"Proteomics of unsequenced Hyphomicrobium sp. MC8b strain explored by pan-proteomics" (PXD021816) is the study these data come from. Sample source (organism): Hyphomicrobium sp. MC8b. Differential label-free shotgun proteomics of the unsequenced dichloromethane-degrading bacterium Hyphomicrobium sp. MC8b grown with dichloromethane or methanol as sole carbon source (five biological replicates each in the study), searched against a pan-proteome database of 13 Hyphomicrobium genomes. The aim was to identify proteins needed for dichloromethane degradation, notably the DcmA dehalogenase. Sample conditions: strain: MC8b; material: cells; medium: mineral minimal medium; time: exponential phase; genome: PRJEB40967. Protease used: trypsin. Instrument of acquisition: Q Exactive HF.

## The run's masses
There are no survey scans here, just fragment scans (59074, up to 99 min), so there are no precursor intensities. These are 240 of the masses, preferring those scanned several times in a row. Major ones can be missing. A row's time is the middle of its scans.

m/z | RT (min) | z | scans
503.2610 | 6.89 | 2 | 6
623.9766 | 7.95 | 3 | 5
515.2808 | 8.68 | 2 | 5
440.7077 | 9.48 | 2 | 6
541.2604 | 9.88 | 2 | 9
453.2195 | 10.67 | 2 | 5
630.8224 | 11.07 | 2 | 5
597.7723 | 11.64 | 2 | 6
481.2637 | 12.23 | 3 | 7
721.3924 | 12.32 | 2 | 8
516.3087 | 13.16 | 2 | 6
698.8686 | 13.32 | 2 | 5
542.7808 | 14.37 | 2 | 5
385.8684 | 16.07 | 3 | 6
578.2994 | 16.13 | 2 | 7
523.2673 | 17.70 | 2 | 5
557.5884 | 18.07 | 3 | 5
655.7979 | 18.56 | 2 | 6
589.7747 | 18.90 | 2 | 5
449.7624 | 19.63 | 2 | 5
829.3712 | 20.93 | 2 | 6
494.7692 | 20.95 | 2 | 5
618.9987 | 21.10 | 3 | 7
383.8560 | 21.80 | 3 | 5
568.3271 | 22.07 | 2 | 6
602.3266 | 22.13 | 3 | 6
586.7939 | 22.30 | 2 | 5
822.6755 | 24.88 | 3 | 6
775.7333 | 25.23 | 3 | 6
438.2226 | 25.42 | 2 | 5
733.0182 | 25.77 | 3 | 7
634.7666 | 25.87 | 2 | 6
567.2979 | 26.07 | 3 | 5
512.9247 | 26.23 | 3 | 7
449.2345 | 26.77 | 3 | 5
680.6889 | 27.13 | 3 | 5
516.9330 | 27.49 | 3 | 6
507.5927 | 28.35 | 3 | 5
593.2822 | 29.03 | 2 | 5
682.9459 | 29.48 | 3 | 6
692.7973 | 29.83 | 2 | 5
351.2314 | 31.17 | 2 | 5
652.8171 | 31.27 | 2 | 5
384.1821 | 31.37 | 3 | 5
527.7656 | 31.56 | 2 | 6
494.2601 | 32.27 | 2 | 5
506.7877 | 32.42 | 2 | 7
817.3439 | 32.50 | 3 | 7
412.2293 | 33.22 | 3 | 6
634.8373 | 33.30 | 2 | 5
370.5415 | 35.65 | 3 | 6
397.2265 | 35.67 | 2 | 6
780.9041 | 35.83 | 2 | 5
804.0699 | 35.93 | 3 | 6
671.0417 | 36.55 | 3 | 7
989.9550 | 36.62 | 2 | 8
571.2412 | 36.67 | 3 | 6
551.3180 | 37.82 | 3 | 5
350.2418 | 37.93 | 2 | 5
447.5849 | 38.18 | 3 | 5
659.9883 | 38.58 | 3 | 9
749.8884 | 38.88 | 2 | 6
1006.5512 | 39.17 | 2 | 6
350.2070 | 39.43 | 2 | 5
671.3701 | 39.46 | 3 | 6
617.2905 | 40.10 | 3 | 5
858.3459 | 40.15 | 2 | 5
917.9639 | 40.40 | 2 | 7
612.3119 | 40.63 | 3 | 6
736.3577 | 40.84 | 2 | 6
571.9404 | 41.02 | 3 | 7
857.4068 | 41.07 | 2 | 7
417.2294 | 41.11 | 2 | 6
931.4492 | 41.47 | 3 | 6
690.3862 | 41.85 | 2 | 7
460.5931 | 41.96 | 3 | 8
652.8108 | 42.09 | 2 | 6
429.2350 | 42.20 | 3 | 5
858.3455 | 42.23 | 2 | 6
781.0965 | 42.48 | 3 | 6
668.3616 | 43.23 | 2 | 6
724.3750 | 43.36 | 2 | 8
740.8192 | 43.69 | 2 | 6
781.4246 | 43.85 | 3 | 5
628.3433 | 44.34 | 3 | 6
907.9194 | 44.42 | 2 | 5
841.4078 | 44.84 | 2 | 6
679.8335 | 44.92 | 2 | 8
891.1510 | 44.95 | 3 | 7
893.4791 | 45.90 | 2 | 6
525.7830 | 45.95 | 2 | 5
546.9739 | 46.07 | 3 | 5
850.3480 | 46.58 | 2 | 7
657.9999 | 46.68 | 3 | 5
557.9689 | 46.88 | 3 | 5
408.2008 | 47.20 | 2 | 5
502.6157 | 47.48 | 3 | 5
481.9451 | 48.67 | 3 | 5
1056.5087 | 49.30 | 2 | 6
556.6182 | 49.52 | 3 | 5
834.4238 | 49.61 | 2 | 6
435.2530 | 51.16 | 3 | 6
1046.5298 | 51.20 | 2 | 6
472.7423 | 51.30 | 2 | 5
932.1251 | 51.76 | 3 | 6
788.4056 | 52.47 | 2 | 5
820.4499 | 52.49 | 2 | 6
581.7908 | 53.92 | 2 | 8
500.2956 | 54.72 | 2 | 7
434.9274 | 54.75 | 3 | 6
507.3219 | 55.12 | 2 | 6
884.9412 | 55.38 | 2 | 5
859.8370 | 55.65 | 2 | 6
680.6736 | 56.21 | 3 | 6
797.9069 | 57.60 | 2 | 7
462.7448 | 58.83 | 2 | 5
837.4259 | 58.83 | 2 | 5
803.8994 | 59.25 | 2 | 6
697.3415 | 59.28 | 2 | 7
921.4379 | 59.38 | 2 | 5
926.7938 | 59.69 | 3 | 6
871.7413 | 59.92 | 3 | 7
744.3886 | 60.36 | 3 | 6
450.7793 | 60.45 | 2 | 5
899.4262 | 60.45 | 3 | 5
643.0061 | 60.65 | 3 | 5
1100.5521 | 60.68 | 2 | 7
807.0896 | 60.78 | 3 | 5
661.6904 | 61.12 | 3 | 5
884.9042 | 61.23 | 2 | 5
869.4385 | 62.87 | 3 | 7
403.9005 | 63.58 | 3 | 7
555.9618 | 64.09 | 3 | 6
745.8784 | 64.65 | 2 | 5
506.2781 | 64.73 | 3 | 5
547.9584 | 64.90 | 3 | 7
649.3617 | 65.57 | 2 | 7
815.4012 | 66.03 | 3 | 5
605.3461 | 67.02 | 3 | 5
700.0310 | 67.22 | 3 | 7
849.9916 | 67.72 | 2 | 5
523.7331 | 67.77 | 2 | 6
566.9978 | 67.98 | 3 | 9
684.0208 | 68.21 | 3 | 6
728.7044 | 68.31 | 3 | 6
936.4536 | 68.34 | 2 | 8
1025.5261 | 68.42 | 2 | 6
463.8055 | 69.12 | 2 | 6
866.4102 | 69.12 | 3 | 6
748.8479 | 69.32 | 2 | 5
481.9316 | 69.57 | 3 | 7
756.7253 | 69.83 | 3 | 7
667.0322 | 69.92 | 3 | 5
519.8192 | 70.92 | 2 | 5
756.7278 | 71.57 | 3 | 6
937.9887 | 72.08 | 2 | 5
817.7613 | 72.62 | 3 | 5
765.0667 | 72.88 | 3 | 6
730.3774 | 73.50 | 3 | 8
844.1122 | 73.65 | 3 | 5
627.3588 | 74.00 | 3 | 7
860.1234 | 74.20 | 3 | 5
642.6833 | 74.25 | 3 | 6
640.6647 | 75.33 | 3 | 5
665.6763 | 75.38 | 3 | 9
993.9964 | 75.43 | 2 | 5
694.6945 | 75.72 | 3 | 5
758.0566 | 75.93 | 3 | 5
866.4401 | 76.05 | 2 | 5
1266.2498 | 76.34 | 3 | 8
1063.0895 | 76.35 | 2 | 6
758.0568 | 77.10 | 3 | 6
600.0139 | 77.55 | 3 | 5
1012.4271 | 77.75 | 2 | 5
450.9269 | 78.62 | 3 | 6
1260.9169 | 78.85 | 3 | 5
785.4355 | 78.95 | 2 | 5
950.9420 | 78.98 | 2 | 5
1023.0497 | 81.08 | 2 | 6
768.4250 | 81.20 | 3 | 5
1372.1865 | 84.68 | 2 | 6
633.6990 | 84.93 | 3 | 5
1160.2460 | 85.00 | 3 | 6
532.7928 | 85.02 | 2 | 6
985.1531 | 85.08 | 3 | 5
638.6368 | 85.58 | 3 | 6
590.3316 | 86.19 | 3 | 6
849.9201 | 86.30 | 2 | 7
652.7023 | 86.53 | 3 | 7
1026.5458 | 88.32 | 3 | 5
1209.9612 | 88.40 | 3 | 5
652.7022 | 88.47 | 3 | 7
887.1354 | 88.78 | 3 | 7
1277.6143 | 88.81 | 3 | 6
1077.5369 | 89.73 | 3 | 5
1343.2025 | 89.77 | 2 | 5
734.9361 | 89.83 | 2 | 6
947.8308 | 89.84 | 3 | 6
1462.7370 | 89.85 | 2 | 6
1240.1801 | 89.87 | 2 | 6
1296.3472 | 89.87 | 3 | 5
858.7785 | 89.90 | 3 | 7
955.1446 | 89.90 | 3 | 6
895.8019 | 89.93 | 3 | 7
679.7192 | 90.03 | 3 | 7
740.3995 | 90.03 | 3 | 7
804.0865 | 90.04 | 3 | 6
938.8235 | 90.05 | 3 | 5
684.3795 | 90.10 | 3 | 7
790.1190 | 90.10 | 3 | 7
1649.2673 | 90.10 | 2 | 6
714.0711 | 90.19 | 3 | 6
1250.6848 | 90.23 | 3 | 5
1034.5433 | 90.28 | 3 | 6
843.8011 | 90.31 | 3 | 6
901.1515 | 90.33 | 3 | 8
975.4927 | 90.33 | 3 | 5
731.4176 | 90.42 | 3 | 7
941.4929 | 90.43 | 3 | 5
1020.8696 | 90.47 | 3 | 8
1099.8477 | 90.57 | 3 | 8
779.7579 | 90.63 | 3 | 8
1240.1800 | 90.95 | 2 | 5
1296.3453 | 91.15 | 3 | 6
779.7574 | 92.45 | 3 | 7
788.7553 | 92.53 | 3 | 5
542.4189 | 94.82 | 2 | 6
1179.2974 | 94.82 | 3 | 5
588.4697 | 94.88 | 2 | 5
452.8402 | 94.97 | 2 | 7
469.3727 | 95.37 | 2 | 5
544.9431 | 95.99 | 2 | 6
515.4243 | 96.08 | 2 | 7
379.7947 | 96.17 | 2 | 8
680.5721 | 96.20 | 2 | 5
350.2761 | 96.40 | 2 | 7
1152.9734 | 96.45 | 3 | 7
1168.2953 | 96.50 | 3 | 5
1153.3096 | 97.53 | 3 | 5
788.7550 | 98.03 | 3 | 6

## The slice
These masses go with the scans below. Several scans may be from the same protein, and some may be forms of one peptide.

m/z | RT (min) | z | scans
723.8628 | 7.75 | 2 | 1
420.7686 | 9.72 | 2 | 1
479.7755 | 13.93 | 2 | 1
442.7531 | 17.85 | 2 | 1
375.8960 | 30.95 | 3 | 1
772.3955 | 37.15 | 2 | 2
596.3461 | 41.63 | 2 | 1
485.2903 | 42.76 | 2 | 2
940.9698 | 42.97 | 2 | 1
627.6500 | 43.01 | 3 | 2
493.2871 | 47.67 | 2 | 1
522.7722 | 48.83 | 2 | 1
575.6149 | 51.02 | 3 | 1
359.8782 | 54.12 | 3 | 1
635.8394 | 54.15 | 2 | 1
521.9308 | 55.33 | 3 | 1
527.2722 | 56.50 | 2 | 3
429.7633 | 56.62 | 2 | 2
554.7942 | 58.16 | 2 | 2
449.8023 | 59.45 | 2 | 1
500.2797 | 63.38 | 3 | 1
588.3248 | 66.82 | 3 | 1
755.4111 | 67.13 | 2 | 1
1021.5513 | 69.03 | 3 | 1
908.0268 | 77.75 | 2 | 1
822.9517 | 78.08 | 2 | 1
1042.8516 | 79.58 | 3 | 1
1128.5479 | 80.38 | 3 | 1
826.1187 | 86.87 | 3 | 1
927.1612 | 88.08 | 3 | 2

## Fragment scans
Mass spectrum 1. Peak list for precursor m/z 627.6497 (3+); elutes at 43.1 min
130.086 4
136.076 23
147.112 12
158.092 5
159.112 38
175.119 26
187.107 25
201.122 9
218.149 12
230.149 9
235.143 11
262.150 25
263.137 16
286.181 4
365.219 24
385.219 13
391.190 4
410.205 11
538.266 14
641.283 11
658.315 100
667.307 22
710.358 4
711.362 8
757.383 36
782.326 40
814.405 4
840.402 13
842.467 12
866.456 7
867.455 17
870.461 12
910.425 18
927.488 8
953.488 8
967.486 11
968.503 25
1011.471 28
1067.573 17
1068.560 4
Proposed sequence: RLDSADVLTKDEFESR
Assignment confidence: 99%
Protein: Putative ABC transport system permease protein (SAMN04488557_2896, A0A1I7NQE3, Hyphomicrobium facile)
Ion assignments: y1-NH3 = 158.09; y1 = 175.12; internal TK = 230.15; y2 = 262.15; b3 = 385.22; y3 = 391.19; y4 = 538.27; b6-NH3 = 641.28; b6 = 658.32; y5 = 667.31; b7 = 757.38; y6 = 782.33; a8 = 842.47; b8 = 870.46; y7 = 910.43; y8 = 1011.47

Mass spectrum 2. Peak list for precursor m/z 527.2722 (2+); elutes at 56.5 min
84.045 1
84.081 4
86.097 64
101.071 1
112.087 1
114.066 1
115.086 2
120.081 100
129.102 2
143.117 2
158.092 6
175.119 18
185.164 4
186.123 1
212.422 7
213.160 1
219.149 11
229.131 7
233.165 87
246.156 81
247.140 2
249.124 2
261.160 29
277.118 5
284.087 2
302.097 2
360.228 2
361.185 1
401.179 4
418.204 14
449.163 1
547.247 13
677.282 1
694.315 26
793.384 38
Proposed sequence: FIVFEGDAR
Assignment confidence: 99%
Protein: Putative NAD(P)H nitroreductase (SAMN04488557_1457, A0A1I7NBS0, Hyphomicrobium facile)
Ion assignments: imm E-H2O = 84.05; imm L/I = 86.10; imm R-NH3 = 112.09; imm F = 120.08; y1-NH3 = 158.09; y1 = 175.12; internal IV-CO = 185.16; internal IV = 213.16; y2-NH3 = 229.13; a2 = 233.17; y2 = 246.16; internal FE-CO = 249.12; b2 = 261.16; internal FE = 277.12; internal EGD-H2O = 284.09; internal EGD = 302.10; b3 = 360.23; y3 = 361.19; y4-NH3 = 401.18; y4 = 418.20; y5 = 547.25; y6 = 694.32; y7 = 793.38

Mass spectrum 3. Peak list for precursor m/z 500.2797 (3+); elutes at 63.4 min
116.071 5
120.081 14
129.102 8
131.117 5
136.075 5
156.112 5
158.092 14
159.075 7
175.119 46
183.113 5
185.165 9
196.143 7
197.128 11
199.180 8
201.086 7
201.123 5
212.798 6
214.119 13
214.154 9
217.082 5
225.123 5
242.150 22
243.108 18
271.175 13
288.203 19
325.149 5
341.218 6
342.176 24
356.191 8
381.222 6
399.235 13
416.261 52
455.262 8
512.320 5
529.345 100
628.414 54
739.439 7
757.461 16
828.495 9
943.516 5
Proposed sequence: VNQLTDAEVLQIR
Assignment confidence: 99%
Protein: Small ribosomal subunit protein uS13 (rpsM, N0B7D9, Hyphomicrobium denitrificans)
Ion assignments: y1-NH3 = 158.09; y1 = 175.12; internal AE = 201.09; b2 = 214.12; internal QL-CO = 214.15; internal TD = 217.08; internal QL = 242.15; internal NQ = 243.11; y2-NH3 = 271.18; y2 = 288.20; b3-NH3 = 325.15; internal VLQ = 341.22; b3 = 342.18; internal NQL = 356.19; y3-NH3 = 399.24; y3 = 416.26; b4 = 455.26; y4-NH3 = 512.32; y4 = 529.35; y5 = 628.41; y6-H2O = 739.44; y6 = 757.46; y7 = 828.50; y8 = 943.52

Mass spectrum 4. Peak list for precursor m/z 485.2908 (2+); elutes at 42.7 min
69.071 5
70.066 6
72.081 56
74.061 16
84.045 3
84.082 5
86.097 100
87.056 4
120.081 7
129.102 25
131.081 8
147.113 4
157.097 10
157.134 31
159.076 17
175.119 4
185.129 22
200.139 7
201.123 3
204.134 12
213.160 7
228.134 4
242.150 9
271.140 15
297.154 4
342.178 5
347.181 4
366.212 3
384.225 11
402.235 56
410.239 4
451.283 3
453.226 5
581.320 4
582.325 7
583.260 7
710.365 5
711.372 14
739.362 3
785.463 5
Proposed sequence: IAGVNIPTGK
Assignment confidence: 99%
Protein: Small ribosomal subunit protein uS13 (rpsM, N0B7D9, Hyphomicrobium denitrificans)
Ion assignments: imm P = 70.07; imm V = 72.08; imm T = 74.06; imm K-NH3 = 84.08; imm L/I = 86.10; imm N = 87.06; y1-H2O = 129.10; internal TG-CO = 131.08; y1 = 147.11; internal GV = 157.10; a2 = 157.13; internal TG = 159.08; b2 = 185.13; internal NI-CO = 200.14; y2 = 204.13; internal NI = 228.13; b3 = 242.15; internal GVN = 271.14; internal AGVN = 342.18; y4-H2O = 384.23; y4 = 402.24

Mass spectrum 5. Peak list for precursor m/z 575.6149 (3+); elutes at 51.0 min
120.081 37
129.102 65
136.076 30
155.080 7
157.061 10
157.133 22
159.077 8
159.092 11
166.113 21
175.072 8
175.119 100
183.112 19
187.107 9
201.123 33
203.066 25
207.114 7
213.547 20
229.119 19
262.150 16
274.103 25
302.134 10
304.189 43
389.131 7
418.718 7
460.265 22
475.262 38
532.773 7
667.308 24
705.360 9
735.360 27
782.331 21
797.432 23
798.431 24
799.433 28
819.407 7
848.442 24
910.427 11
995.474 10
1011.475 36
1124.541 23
Relative to scan 1, this peptide measures about 156.10 Da lighter. The peaks in common include that scan's y1, y2, y5, y6, y7 and y8. Shifted by that mass: that scan's b3 to 229.12 (b2 here).
Proposed sequence: LDSADVLTKDEFESR
Assignment confidence: 99%
Protein: Putative ABC transport system permease protein (SAMN04488557_2896, A0A1I7NQE3, Hyphomicrobium facile)
Ion assignments: imm F = 120.08; y1 = 175.12; a2 = 201.12; b2 = 229.12; y2 = 262.15; internal DSA = 274.10; internal DSAD = 389.13; y5 = 667.31; y12++ = 705.36; y6 = 782.33; y7 = 910.43; y8 = 1011.48; y9 = 1124.54

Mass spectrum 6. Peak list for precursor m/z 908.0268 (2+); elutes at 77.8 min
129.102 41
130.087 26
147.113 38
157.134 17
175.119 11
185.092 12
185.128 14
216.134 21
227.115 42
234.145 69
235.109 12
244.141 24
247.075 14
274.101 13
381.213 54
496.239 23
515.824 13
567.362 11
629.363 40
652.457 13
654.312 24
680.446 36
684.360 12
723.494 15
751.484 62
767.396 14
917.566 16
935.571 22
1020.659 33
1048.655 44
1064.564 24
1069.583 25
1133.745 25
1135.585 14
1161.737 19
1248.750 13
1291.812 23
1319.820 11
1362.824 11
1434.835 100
Proposed sequence: SRPLLIAPSILSADFSK
Assignment confidence: 99%
Protein: Ribulose-phosphate 3-epimerase (rpe, A0A1I7NRS0, Hyphomicrobium facile)
Ion assignments: y1-H2O = 129.10; y1-NH3 = 130.09; y1 = 147.11; internal IA-CO = 157.13; internal PS = 185.09; internal IA = 185.13; y2-H2O = 216.13; b2-NH3 = 227.12; y2 = 234.15; internal FS = 235.11; b2 = 244.14; internal SAD = 274.10; y3 = 381.21; y4 = 496.24; b10-H2O++ = 515.82; b5 = 567.36; y6 = 654.31; b6 = 680.45; b7 = 751.48; y7 = 767.40; b9-H2O = 917.57; b9 = 935.57; a10 = 1020.66; b10 = 1048.66; y10 = 1064.56; a11 = 1133.75; b11 = 1161.74; b14 = 1434.84

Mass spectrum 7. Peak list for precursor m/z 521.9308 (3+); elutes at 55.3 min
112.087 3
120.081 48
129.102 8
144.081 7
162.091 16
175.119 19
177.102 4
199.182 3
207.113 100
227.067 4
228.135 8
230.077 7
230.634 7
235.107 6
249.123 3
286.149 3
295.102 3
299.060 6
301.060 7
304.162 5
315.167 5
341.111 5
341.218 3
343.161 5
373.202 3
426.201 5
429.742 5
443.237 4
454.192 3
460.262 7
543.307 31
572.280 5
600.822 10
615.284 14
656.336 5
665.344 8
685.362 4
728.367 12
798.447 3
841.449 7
Proposed sequence: SFEDGGLLLGDRER
Assignment confidence: 99%
Protein: Putative ABC transport system permease protein (SAMN04488557_2896, A0A1I7NQE3, Hyphomicrobium facile)
Ion assignments: imm R-NH3 = 112.09; imm F = 120.08; y1 = 175.12; a2 = 207.11; internal GGL = 228.14; internal DGG = 230.08; y3++ = 230.63; b2 = 235.11; y2-H2O = 286.15; y2 = 304.16; internal GGLL = 341.22; internal DGGL = 343.16; y6++ = 373.20; y7++ = 429.74; y3-NH3 = 443.24; y3 = 460.26; y10++ = 543.31; y11++ = 600.82; y5-NH3 = 615.28; y12-H2O++ = 656.34; y12++ = 665.34; y6-NH3 = 728.37; y7-NH3 = 841.45

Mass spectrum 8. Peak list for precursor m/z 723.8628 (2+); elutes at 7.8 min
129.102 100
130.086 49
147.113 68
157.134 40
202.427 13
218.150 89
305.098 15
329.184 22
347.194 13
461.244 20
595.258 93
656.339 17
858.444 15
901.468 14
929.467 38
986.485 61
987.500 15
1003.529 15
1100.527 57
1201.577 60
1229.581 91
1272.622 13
Proposed sequence: AIERGETTAGNEAK
Assignment confidence: 99%
Protein: FHA domain-containing protein (SAMN04488557_3103, A0A1I7NRL7, Hyphomicrobium facile)
Ion assignments: y1-H2O = 129.10; y1-NH3 = 130.09; y1 = 147.11; a2 = 157.13; y2 = 218.15; y3-H2O = 329.18; y3 = 347.19; y4 = 461.24; b6 = 656.34; b8 = 858.44; b9 = 929.47; b10 = 986.49; b11 = 1100.53; a12 = 1201.58; b12 = 1229.58

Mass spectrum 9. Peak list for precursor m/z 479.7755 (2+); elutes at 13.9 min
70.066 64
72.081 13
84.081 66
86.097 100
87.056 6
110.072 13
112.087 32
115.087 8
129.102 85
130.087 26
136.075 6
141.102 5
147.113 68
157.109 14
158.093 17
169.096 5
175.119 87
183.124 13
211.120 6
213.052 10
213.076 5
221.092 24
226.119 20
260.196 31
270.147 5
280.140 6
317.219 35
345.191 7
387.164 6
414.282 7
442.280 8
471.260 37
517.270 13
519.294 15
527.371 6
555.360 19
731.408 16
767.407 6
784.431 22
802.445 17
Proposed sequence: RATILNDR
Assignment confidence: 99%
Protein: Tetratricopeptide repeat-containing protein (SAMN04488557_1079, A0A1I7N282, Hyphomicrobium facile)
Ion assignments: imm L/I = 86.10; imm N = 87.06; imm R-NH3 = 112.09; y1-H2O = 157.11; y1-NH3 = 158.09; y1 = 175.12; b2-NH3 = 211.12; y3-NH3 = 387.16; a4 = 414.28; b4 = 442.28; p-NH3++ = 471.26; y4 = 517.27; b5 = 555.36; y6 = 731.41; b7-NH3 = 767.41; b7 = 784.43; y7 = 802.45

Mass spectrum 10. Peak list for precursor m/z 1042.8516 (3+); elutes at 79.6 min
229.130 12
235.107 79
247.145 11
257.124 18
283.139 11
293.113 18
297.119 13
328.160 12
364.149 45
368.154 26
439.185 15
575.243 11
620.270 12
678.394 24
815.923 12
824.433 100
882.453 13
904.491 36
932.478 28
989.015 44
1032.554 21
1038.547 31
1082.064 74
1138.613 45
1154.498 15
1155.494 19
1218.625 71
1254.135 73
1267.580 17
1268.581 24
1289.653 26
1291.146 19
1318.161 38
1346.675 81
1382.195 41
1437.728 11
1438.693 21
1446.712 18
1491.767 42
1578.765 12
Proposed sequence: AYEAGGAAC[Carbamidomethyl]LSVLTDRPSFQGAPEFLTAAR
Assignment confidence: 99%
Protein: Indole-3-glycerol phosphate synthase (trpC, A0A1I7NW59, Hyphomicrobium facile)
Ion assignments: y2-NH3 = 229.13; b2 = 235.11; internal QGA = 257.12; internal YE = 293.11; b3 = 364.15; b7 = 620.27; y6 = 678.39; y15-NH3++ = 815.92; y15++ = 824.43; y8 = 904.49; y17++ = 932.48; y18++ = 989.02; y10 = 1032.55; y19++ = 1038.55; y20++ = 1082.06; y21++ = 1138.61; y22++ = 1218.63; y23++ = 1254.14; y24++ = 1289.65; y25++ = 1318.16; y26++ = 1346.68; y27++ = 1382.20; y28-H2O++ = 1437.73; y28++ = 1446.71; y14 = 1491.77

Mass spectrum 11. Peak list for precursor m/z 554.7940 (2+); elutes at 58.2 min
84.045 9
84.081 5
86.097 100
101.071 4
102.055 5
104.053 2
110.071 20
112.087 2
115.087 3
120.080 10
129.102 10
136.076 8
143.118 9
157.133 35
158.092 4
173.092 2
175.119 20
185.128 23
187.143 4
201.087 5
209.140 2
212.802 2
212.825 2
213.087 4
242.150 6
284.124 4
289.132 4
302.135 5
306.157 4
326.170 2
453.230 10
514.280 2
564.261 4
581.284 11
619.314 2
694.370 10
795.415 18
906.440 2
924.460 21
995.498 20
Proposed sequence: no peptide assigned

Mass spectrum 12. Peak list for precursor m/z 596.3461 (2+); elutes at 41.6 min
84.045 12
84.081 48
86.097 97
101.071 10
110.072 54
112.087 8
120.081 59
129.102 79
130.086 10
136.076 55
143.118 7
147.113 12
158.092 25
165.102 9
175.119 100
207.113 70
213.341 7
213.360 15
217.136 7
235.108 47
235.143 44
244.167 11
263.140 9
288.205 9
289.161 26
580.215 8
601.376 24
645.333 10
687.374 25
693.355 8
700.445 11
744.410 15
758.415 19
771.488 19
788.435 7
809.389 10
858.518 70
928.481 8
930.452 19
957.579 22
Proposed sequence: not identified

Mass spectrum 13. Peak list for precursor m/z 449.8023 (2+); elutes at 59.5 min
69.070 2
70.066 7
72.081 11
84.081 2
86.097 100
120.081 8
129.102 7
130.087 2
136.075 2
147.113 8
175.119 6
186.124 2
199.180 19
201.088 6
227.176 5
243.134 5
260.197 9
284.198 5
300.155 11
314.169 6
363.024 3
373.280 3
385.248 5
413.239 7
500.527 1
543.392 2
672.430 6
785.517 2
Proposed sequence: ILEAVILK
Assignment confidence: 90%
Protein: Putative ABC transport system permease protein (SAMN04488557_3267, A0A1I7NSJ4, Hyphomicrobium facile)
Ion assignments: imm V = 72.08; imm K-NH3 = 84.08; imm L/I = 86.10; y1-H2O = 129.10; y1-NH3 = 130.09; y1 = 147.11; a2 = 199.18; internal EA = 201.09; b2 = 227.18; internal LE = 243.13; y2 = 260.20; internal AVI = 284.20; internal EAV = 300.16; internal LEA = 314.17; y3 = 373.28; internal LEAV = 413.24; y5 = 543.39; y6 = 672.43; y7 = 785.52

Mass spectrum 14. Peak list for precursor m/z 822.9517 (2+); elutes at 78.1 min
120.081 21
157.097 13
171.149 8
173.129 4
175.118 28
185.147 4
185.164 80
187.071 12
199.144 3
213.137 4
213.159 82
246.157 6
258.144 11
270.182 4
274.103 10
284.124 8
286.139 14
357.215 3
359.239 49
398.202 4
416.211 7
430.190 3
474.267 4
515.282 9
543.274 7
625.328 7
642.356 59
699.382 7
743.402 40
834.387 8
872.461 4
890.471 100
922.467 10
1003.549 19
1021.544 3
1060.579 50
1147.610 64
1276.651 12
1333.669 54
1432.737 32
Proposed sequence: IVVGESGIFTPADIAR
Assignment confidence: 99%
Protein: a variant or close relative of Indole-3-glycerol phosphate synthase (trpC, A0A1I7NW59, Hyphomicrobium facile)
Ion assignments: imm F = 120.08; internal VG = 157.10; internal VV-CO = 171.15; y1 = 175.12; a2 = 185.16; internal GE = 187.07; internal VV = 199.14; b2 = 213.16; y2 = 246.16; internal SGI = 258.14; internal GES = 274.10; internal PAD = 284.12; internal VGE = 286.14; y3 = 359.24; y4 = 474.27; y6-NH3 = 625.33; y7 = 743.40; y8-H2O = 872.46; y8 = 890.47; b10 = 1003.55; y10 = 1060.58; y11 = 1147.61; y12 = 1276.65; y13 = 1333.67; y14 = 1432.74

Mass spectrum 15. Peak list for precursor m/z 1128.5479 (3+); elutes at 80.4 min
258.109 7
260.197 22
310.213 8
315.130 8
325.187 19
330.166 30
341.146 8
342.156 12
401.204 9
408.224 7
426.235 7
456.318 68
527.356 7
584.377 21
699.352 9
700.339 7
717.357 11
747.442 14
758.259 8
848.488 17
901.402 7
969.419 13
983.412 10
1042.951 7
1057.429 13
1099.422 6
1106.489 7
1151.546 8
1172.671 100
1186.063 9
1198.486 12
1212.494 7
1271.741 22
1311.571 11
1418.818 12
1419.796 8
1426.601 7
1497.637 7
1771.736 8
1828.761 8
Proposed sequence: unknown

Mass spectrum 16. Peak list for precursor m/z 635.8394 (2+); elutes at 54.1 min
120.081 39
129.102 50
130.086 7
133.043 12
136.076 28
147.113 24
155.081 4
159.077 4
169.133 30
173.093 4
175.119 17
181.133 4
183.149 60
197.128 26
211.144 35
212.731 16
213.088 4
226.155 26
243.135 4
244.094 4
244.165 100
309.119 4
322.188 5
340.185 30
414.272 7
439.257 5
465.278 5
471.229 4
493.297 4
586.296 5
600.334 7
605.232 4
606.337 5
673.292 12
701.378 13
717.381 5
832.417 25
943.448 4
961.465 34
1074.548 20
Proposed sequence: VPLEMTGT[Formyl]GLPK
Assignment confidence: 85%
Not ruled out: anything else, probability 15%
Protein: Tetratricopeptide repeat-containing protein (SAMN04488557_1079, A0A1I7N282, Hyphomicrobium facile)
Ion assignments: y1-H2O = 129.10; y1-NH3 = 130.09; y1 = 147.11; internal TG = 159.08; a2 = 169.13; internal PL-CO = 183.15; b2 = 197.13; internal PL = 211.14; y2-H2O = 226.16; internal LE = 243.14; internal GT[Formyl]G = 244.09; y2 = 244.17; internal PLE = 340.19; y4 = 414.27; b4 = 439.26; internal PLEM = 471.23; y11++ = 586.30; y6 = 600.33; y7 = 701.38; y8 = 832.42; y9-H2O = 943.45; y9 = 961.47; y10 = 1074.55

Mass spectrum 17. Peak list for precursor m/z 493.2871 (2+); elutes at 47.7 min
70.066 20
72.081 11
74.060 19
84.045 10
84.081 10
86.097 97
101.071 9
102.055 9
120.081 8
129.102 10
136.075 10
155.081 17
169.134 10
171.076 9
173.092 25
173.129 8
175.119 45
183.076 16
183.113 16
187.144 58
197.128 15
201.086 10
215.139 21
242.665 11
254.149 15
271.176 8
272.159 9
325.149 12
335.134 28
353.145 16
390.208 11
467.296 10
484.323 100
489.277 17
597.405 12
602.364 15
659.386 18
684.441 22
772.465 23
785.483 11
Proposed sequence: EATSLPVLR
Assignment confidence: 99%
Protein: Indole-3-glycerol phosphate synthase (trpC, A0A1I7NW59, Hyphomicrobium facile)
Ion assignments: imm P = 70.07; imm V = 72.08; imm T = 74.06; imm E-H2O = 84.05; imm L/I = 86.10; a1 = 102.06; internal PV-CO = 169.13; a2 = 173.09; y1 = 175.12; b2-H2O = 183.08; internal PV = 197.13; b2 = 201.09; y4++ = 242.67; y2-NH3 = 271.18; y4-NH3 = 467.30; y4 = 484.32; y5 = 597.41; y6 = 684.44; y7 = 785.48

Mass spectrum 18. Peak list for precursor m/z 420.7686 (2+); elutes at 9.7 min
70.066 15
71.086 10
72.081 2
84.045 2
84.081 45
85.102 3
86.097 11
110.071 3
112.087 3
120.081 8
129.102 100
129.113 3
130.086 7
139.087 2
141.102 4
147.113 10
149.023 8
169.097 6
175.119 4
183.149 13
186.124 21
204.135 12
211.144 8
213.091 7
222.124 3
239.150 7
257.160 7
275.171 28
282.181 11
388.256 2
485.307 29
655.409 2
Proposed sequence: GKAVPIAGK
Assignment confidence: 99%
Protein: Small ribosomal subunit protein uS13 (rpsM, N0B7D9, Hyphomicrobium denitrificans)
Ion assignments: imm P = 70.07; imm V = 72.08; imm K-NH3 = 84.08; imm L/I = 86.10; y1-H2O = 129.10; y1-NH3 = 130.09; y1 = 147.11; b2-NH3 = 169.10; internal PI-CO = 183.15; b2 = 186.12; y2 = 204.14; internal PI = 211.14; b3-H2O = 239.15; b3 = 257.16; y3 = 275.17; internal PIA = 282.18; y4 = 388.26; y5 = 485.31; y7 = 655.41

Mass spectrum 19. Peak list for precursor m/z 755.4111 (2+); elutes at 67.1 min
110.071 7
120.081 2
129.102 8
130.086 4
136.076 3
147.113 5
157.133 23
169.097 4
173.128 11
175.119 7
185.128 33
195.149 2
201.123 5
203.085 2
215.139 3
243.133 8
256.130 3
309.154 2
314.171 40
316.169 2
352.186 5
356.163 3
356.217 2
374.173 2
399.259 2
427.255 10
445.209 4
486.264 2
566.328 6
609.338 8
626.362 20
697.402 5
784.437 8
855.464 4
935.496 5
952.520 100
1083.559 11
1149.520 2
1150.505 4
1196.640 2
Proposed sequence: AIELMPASAPPLSGR
Assignment confidence: 99%
Protein: Tetratricopeptide repeat-containing protein (SAMN04488557_1079, A0A1I7N282, Hyphomicrobium facile)
Ion assignments: a2 = 157.13; internal PA = 169.10; internal LS-CO = 173.13; y1 = 175.12; b2 = 185.13; internal LS = 201.12; internal IE-CO = 215.14; internal IE = 243.13; internal PAS = 256.13; b3 = 314.17; internal ELM-H2O = 356.16; internal IEL = 356.22; internal ELM = 374.17; a4 = 399.26; b4 = 427.26; y6-NH3 = 609.34; y6 = 626.36; y7 = 697.40; y8 = 784.44; y9 = 855.46; y10-NH3 = 935.50; y10 = 952.52; y11 = 1083.56; y12 = 1196.64

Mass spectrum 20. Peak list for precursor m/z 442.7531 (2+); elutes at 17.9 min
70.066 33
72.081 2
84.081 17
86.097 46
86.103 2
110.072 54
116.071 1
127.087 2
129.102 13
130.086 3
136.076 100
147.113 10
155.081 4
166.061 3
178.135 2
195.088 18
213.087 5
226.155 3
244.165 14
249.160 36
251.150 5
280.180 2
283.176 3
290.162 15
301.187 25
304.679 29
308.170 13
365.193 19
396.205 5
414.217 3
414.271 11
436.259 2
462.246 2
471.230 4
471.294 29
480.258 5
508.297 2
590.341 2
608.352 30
Proposed sequence: YIHGIGPK
Assignment confidence: 99%
Protein: Small ribosomal subunit protein uS13 (rpsM, N0B7D9, Hyphomicrobium denitrificans)
Ion assignments: imm P = 70.07; imm K-NH3 = 84.08; imm L/I = 86.10; imm H = 110.07; internal GP-CO = 127.09; y1-H2O = 129.10; y1-NH3 = 130.09; imm Y = 136.08; y1 = 147.11; internal GP = 155.08; internal HG = 195.09; y2-H2O = 226.16; y2 = 244.17; a2 = 249.16; internal IH = 251.15; y3-H2O = 283.18; y3 = 301.19; y6++ = 304.68; internal IHG = 308.17; internal HGIG = 365.19; b3-H2O = 396.21; b3 = 414.22; y4 = 414.27; b4 = 471.23; y5 = 471.29; y6 = 608.35

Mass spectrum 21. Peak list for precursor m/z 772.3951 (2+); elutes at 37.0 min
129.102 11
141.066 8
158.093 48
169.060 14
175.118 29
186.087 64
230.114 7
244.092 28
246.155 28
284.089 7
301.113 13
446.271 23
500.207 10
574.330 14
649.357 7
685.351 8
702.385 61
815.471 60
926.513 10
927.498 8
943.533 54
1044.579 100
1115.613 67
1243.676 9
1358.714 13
Proposed sequence: unidentified

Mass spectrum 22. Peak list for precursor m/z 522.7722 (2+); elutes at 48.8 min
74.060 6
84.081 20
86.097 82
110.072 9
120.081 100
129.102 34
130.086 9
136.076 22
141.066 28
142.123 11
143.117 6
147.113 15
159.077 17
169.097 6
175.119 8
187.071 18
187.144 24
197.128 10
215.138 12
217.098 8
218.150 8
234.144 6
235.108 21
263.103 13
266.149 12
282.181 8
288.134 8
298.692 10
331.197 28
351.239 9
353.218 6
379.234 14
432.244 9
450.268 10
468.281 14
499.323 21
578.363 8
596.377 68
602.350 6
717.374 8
Proposed sequence: ADFDPPALAK
Assignment confidence: 99%
Protein: Indole-3-glycerol phosphate synthase (trpC, A0A1I7NW59, Hyphomicrobium facile)
Ion assignments: imm K-NH3 = 84.08; imm L/I = 86.10; imm F = 120.08; y1-H2O = 129.10; y1-NH3 = 130.09; y1 = 147.11; a2 = 159.08; internal PA = 169.10; b2 = 187.07; y2 = 218.15; internal DF-CO = 235.11; internal DF = 263.10; internal PPA = 266.15; internal PAL = 282.18; y6++ = 298.69; internal PALA = 353.22; internal PPAL = 379.23; internal PPALA = 450.27; y5 = 499.32; y6 = 596.38

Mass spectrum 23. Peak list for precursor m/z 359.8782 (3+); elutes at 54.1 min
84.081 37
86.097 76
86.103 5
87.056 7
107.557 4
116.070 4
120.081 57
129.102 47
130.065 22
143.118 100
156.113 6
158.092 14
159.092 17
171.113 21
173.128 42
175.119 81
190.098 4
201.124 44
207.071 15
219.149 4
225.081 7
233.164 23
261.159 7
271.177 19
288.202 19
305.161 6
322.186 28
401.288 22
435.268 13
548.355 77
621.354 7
Proposed sequence: SLKQWLFR
Assignment confidence: 90%
Protein: Putative ABC transport system permease protein (SAMN04488557_2896, A0A1I7NQE3, Hyphomicrobium facile)
Ion assignments: imm K-NH3 = 84.08; imm L/I = 86.10; imm F = 120.08; y1-NH3 = 158.09; imm W = 159.09; a2 = 173.13; y1 = 175.12; b2 = 201.12; internal LF-CO = 233.16; internal LF = 261.16; y2-NH3 = 305.16; y2 = 322.19; y3 = 435.27; y4 = 621.35

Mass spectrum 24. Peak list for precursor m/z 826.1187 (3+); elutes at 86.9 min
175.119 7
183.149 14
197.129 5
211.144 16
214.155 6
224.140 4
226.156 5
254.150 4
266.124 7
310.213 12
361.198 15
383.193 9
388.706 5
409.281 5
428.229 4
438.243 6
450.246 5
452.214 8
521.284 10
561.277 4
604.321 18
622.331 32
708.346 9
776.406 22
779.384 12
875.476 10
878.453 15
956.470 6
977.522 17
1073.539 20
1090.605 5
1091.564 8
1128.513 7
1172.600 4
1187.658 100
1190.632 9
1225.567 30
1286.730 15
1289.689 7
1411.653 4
Proposed sequence: HQALATPGVESVVPLVVAFAEWR
Assignment confidence: 99%
Protein: Putative ABC transport system permease protein (SAMN04488557_2896, A0A1I7NQE3, Hyphomicrobium facile)
Ion assignments: y1 = 175.12; internal PL-CO = 183.15; internal VP = 197.13; internal PL = 211.14; internal PGV = 254.15; b2 = 266.12; internal VPL = 310.21; y2 = 361.20; internal PGVE = 383.19; b8++ = 388.71; internal VVPL = 409.28; b9++ = 438.24; b4 = 450.25; b5 = 521.28; y4 = 561.28; b6-H2O = 604.32; b6 = 622.33; y5 = 708.35; b8 = 776.41; y6 = 779.38; b9 = 875.48; y7 = 878.45; y8 = 977.52; b11-H2O = 1073.54; y9 = 1090.61; b12-H2O = 1172.60; y10 = 1187.66; y11 = 1286.73; b13 = 1289.69

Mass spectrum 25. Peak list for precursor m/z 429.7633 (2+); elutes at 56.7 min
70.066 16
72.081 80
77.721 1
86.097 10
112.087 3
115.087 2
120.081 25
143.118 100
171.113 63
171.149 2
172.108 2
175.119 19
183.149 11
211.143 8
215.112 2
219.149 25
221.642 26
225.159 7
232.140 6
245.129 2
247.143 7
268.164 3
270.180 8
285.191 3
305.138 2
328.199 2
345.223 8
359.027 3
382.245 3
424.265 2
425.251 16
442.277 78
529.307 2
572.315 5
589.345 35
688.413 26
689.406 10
Proposed sequence: no reliable match

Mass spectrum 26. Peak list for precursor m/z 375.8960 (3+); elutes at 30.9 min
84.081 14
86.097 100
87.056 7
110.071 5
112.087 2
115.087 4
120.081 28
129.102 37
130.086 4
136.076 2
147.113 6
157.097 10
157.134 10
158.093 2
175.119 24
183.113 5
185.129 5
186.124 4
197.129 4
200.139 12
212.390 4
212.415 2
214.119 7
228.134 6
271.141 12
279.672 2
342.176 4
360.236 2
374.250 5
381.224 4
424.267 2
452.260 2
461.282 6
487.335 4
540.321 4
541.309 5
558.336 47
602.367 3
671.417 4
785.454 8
Compared with scan 4, this peptide measures about 156.10 Da heavier. Shared peaks include that scan's b2. Shifted by that mass: scan 4's y2 to 360.24 (y3 here), y4 to 558.34 (y5 here).
Proposed sequence: IAGVNIPTGKR
Assignment confidence: 99%
Protein: Small ribosomal subunit protein uS13 (rpsM, N0B7D9, Hyphomicrobium denitrificans)
Ion assignments: imm K-NH3 = 84.08; imm L/I = 86.10; imm N = 87.06; imm R-NH3 = 112.09; internal GV-CO = 129.10; internal GV = 157.10; a2 = 157.13; y1-NH3 = 158.09; y1 = 175.12; b2 = 185.13; internal GK = 186.12; internal NI-CO = 200.14; internal VN = 214.12; internal NI = 228.13; internal GVN = 271.14; y5++ = 279.67; internal AGVN = 342.18; y3 = 360.24; y4 = 461.28; y5-H2O = 540.32; y5-NH3 = 541.31; y5 = 558.34; y6 = 671.42; y7 = 785.45

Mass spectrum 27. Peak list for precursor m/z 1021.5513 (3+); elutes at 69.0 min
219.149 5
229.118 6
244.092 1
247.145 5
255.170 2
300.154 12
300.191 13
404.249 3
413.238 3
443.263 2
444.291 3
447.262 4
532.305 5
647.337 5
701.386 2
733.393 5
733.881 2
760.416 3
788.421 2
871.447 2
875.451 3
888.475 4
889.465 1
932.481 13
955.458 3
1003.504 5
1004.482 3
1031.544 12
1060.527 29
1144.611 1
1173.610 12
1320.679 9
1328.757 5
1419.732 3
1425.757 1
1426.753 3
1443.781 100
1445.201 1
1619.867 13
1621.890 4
Proposed sequence: unidentified

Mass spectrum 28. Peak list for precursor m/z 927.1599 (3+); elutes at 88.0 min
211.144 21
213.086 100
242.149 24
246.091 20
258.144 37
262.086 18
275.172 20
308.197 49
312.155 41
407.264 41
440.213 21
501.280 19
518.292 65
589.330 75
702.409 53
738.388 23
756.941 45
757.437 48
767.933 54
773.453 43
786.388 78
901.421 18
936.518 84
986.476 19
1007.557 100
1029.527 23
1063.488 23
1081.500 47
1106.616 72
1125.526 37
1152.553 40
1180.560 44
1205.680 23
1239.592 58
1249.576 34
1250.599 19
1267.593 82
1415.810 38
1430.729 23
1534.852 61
Proposed sequence: no confident match

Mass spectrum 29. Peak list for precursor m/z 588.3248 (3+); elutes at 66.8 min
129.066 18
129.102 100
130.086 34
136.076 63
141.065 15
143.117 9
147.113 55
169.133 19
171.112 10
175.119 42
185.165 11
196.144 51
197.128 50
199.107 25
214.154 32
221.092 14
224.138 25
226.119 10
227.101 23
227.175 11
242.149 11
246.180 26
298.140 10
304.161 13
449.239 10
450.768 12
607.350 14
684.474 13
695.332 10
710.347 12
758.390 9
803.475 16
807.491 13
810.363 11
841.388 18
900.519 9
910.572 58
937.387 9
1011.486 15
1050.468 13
Proposed sequence: QLLGADDDKSTFLLVK
Assignment confidence: 90%
Protein: Putative ABC transport system permease protein (SAMN04488557_2896, A0A1I7NQE3, Hyphomicrobium facile)
Ion assignments: y1-H2O = 129.10; y1-NH3 = 130.09; y1 = 147.11; a2 = 214.15; b2-H2O = 224.14; b2 = 242.15; y2 = 246.18; internal STFL = 449.24; b7-H2O = 695.33; y7 = 807.49; b8-H2O = 810.36

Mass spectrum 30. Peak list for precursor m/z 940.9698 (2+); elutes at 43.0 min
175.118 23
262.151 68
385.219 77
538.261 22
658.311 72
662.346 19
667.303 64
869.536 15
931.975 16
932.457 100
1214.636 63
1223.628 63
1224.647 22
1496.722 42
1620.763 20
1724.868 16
Same neutral mass as scan 1, in a different charge state and at about the same time. The peaks in common include scan 1's b3, b6, y1, y2, y4 and y5.
Proposed sequence: RLDSADVLTKDEFESR
Assignment confidence: 90%
Protein: Putative ABC transport system permease protein (SAMN04488557_2896, A0A1I7NQE3, Hyphomicrobium facile)
Ion assignments: y1 = 175.12; y2 = 262.15; b3 = 385.22; y4 = 538.26; b6 = 658.31; y5 = 667.30; p-NH3++ = 932.46; b11 = 1214.64; y10 = 1223.63; y13 = 1496.72

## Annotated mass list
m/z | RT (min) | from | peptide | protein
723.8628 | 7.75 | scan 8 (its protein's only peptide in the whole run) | AIERGETTAGNEAK | FHA domain-containing protein (A0A1I7NRL7) (rests on one peptide)
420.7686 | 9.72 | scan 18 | GKAVPIAGK | rpsM
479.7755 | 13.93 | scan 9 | RATILNDR | Tetratricopeptide repeat-containing protein (A0A1I7N282)
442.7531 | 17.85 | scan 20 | YIHGIGPK | rpsM
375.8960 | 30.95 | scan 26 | IAGVNIPTGKR | rpsM
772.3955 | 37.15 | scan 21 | unknown | -
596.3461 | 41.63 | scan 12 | unknown | -
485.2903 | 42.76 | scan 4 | IAGVNIPTGK | rpsM
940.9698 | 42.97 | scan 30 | RLDSADVLTKDEFESR | Putative ABC transport system permease protein (A0A1I7NQE3)
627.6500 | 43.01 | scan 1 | RLDSADVLTKDEFESR | Putative ABC transport system permease protein (A0A1I7NQE3)
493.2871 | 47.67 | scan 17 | EATSLPVLR | trpC
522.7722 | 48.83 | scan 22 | ADFDPPALAK | trpC
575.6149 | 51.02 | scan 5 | LDSADVLTKDEFESR | Putative ABC transport system permease protein (A0A1I7NQE3)
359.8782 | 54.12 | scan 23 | SLKQWLFR | Putative ABC transport system permease protein (A0A1I7NQE3)
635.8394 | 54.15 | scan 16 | VPLEMTGT[Formyl]GLPK | Tetratricopeptide repeat-containing protein (A0A1I7N282)
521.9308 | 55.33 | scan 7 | SFEDGGLLLGDRER | Putative ABC transport system permease protein (A0A1I7NQE3)
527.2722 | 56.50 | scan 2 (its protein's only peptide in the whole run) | FIVFEGDAR | Putative NAD(P)H nitroreductase (A0A1I7NBS0) (rests on one peptide)
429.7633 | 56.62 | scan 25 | unknown | -
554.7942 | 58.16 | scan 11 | unknown | -
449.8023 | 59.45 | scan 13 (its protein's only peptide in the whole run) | ILEAVILK | Putative ABC transport system permease protein (A0A1I7NSJ4) (rests on one peptide)
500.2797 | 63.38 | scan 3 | VNQLTDAEVLQIR | rpsM
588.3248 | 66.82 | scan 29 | QLLGADDDKSTFLLVK | Putative ABC transport system permease protein (A0A1I7NQE3)
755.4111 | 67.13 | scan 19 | AIELMPASAPPLSGR | Tetratricopeptide repeat-containing protein (A0A1I7N282)
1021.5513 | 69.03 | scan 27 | unknown | -
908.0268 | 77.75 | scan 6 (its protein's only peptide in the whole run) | SRPLLIAPSILSADFSK | rpe (rests on one peptide)
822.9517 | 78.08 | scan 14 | IVVGESGIFTPADIAR | a variant or close relative of trpC
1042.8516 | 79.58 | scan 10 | AYEAGGAAC[Carbamidomethyl]LSVLTDRPSFQGAPEFLTAAR | trpC
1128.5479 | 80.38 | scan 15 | unknown | -
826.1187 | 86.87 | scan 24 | HQALATPGVESVVPLVVAFAEWR | Putative ABC transport system permease protein (A0A1I7NQE3)
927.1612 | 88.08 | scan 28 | unknown | -

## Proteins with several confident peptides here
- Scans 1, 5, 7, 23, 24, 29 and 30: 6 peptides of Putative ABC transport system permease protein (SAMN04488557_2896, A0A1I7NQE3, Hyphomicrobium facile). These scans cover residues 65-101, 194-209 and 226-249 of its 376 residues.
- Scans 3, 4, 18, 20 and 26: 5 peptides of Small ribosomal subunit protein uS13 (rpsM, N0B7D9, Hyphomicrobium denitrificans). These scans cover residues 4-14, 21-28, 45-57 and 112-120 of its 125 residues.
- Scans 9, 16 and 19: 3 peptides of Tetratricopeptide repeat-containing protein (SAMN04488557_1079, A0A1I7N282, Hyphomicrobium facile). These scans cover residues 68-75, 163-177 and 425-436 of its 558 residues.
- Scans 10, 14, 17 and 22: 4 peptides of Indole-3-glycerol phosphate synthase (trpC, A0A1I7NW59, Hyphomicrobium facile) or of its close relatives.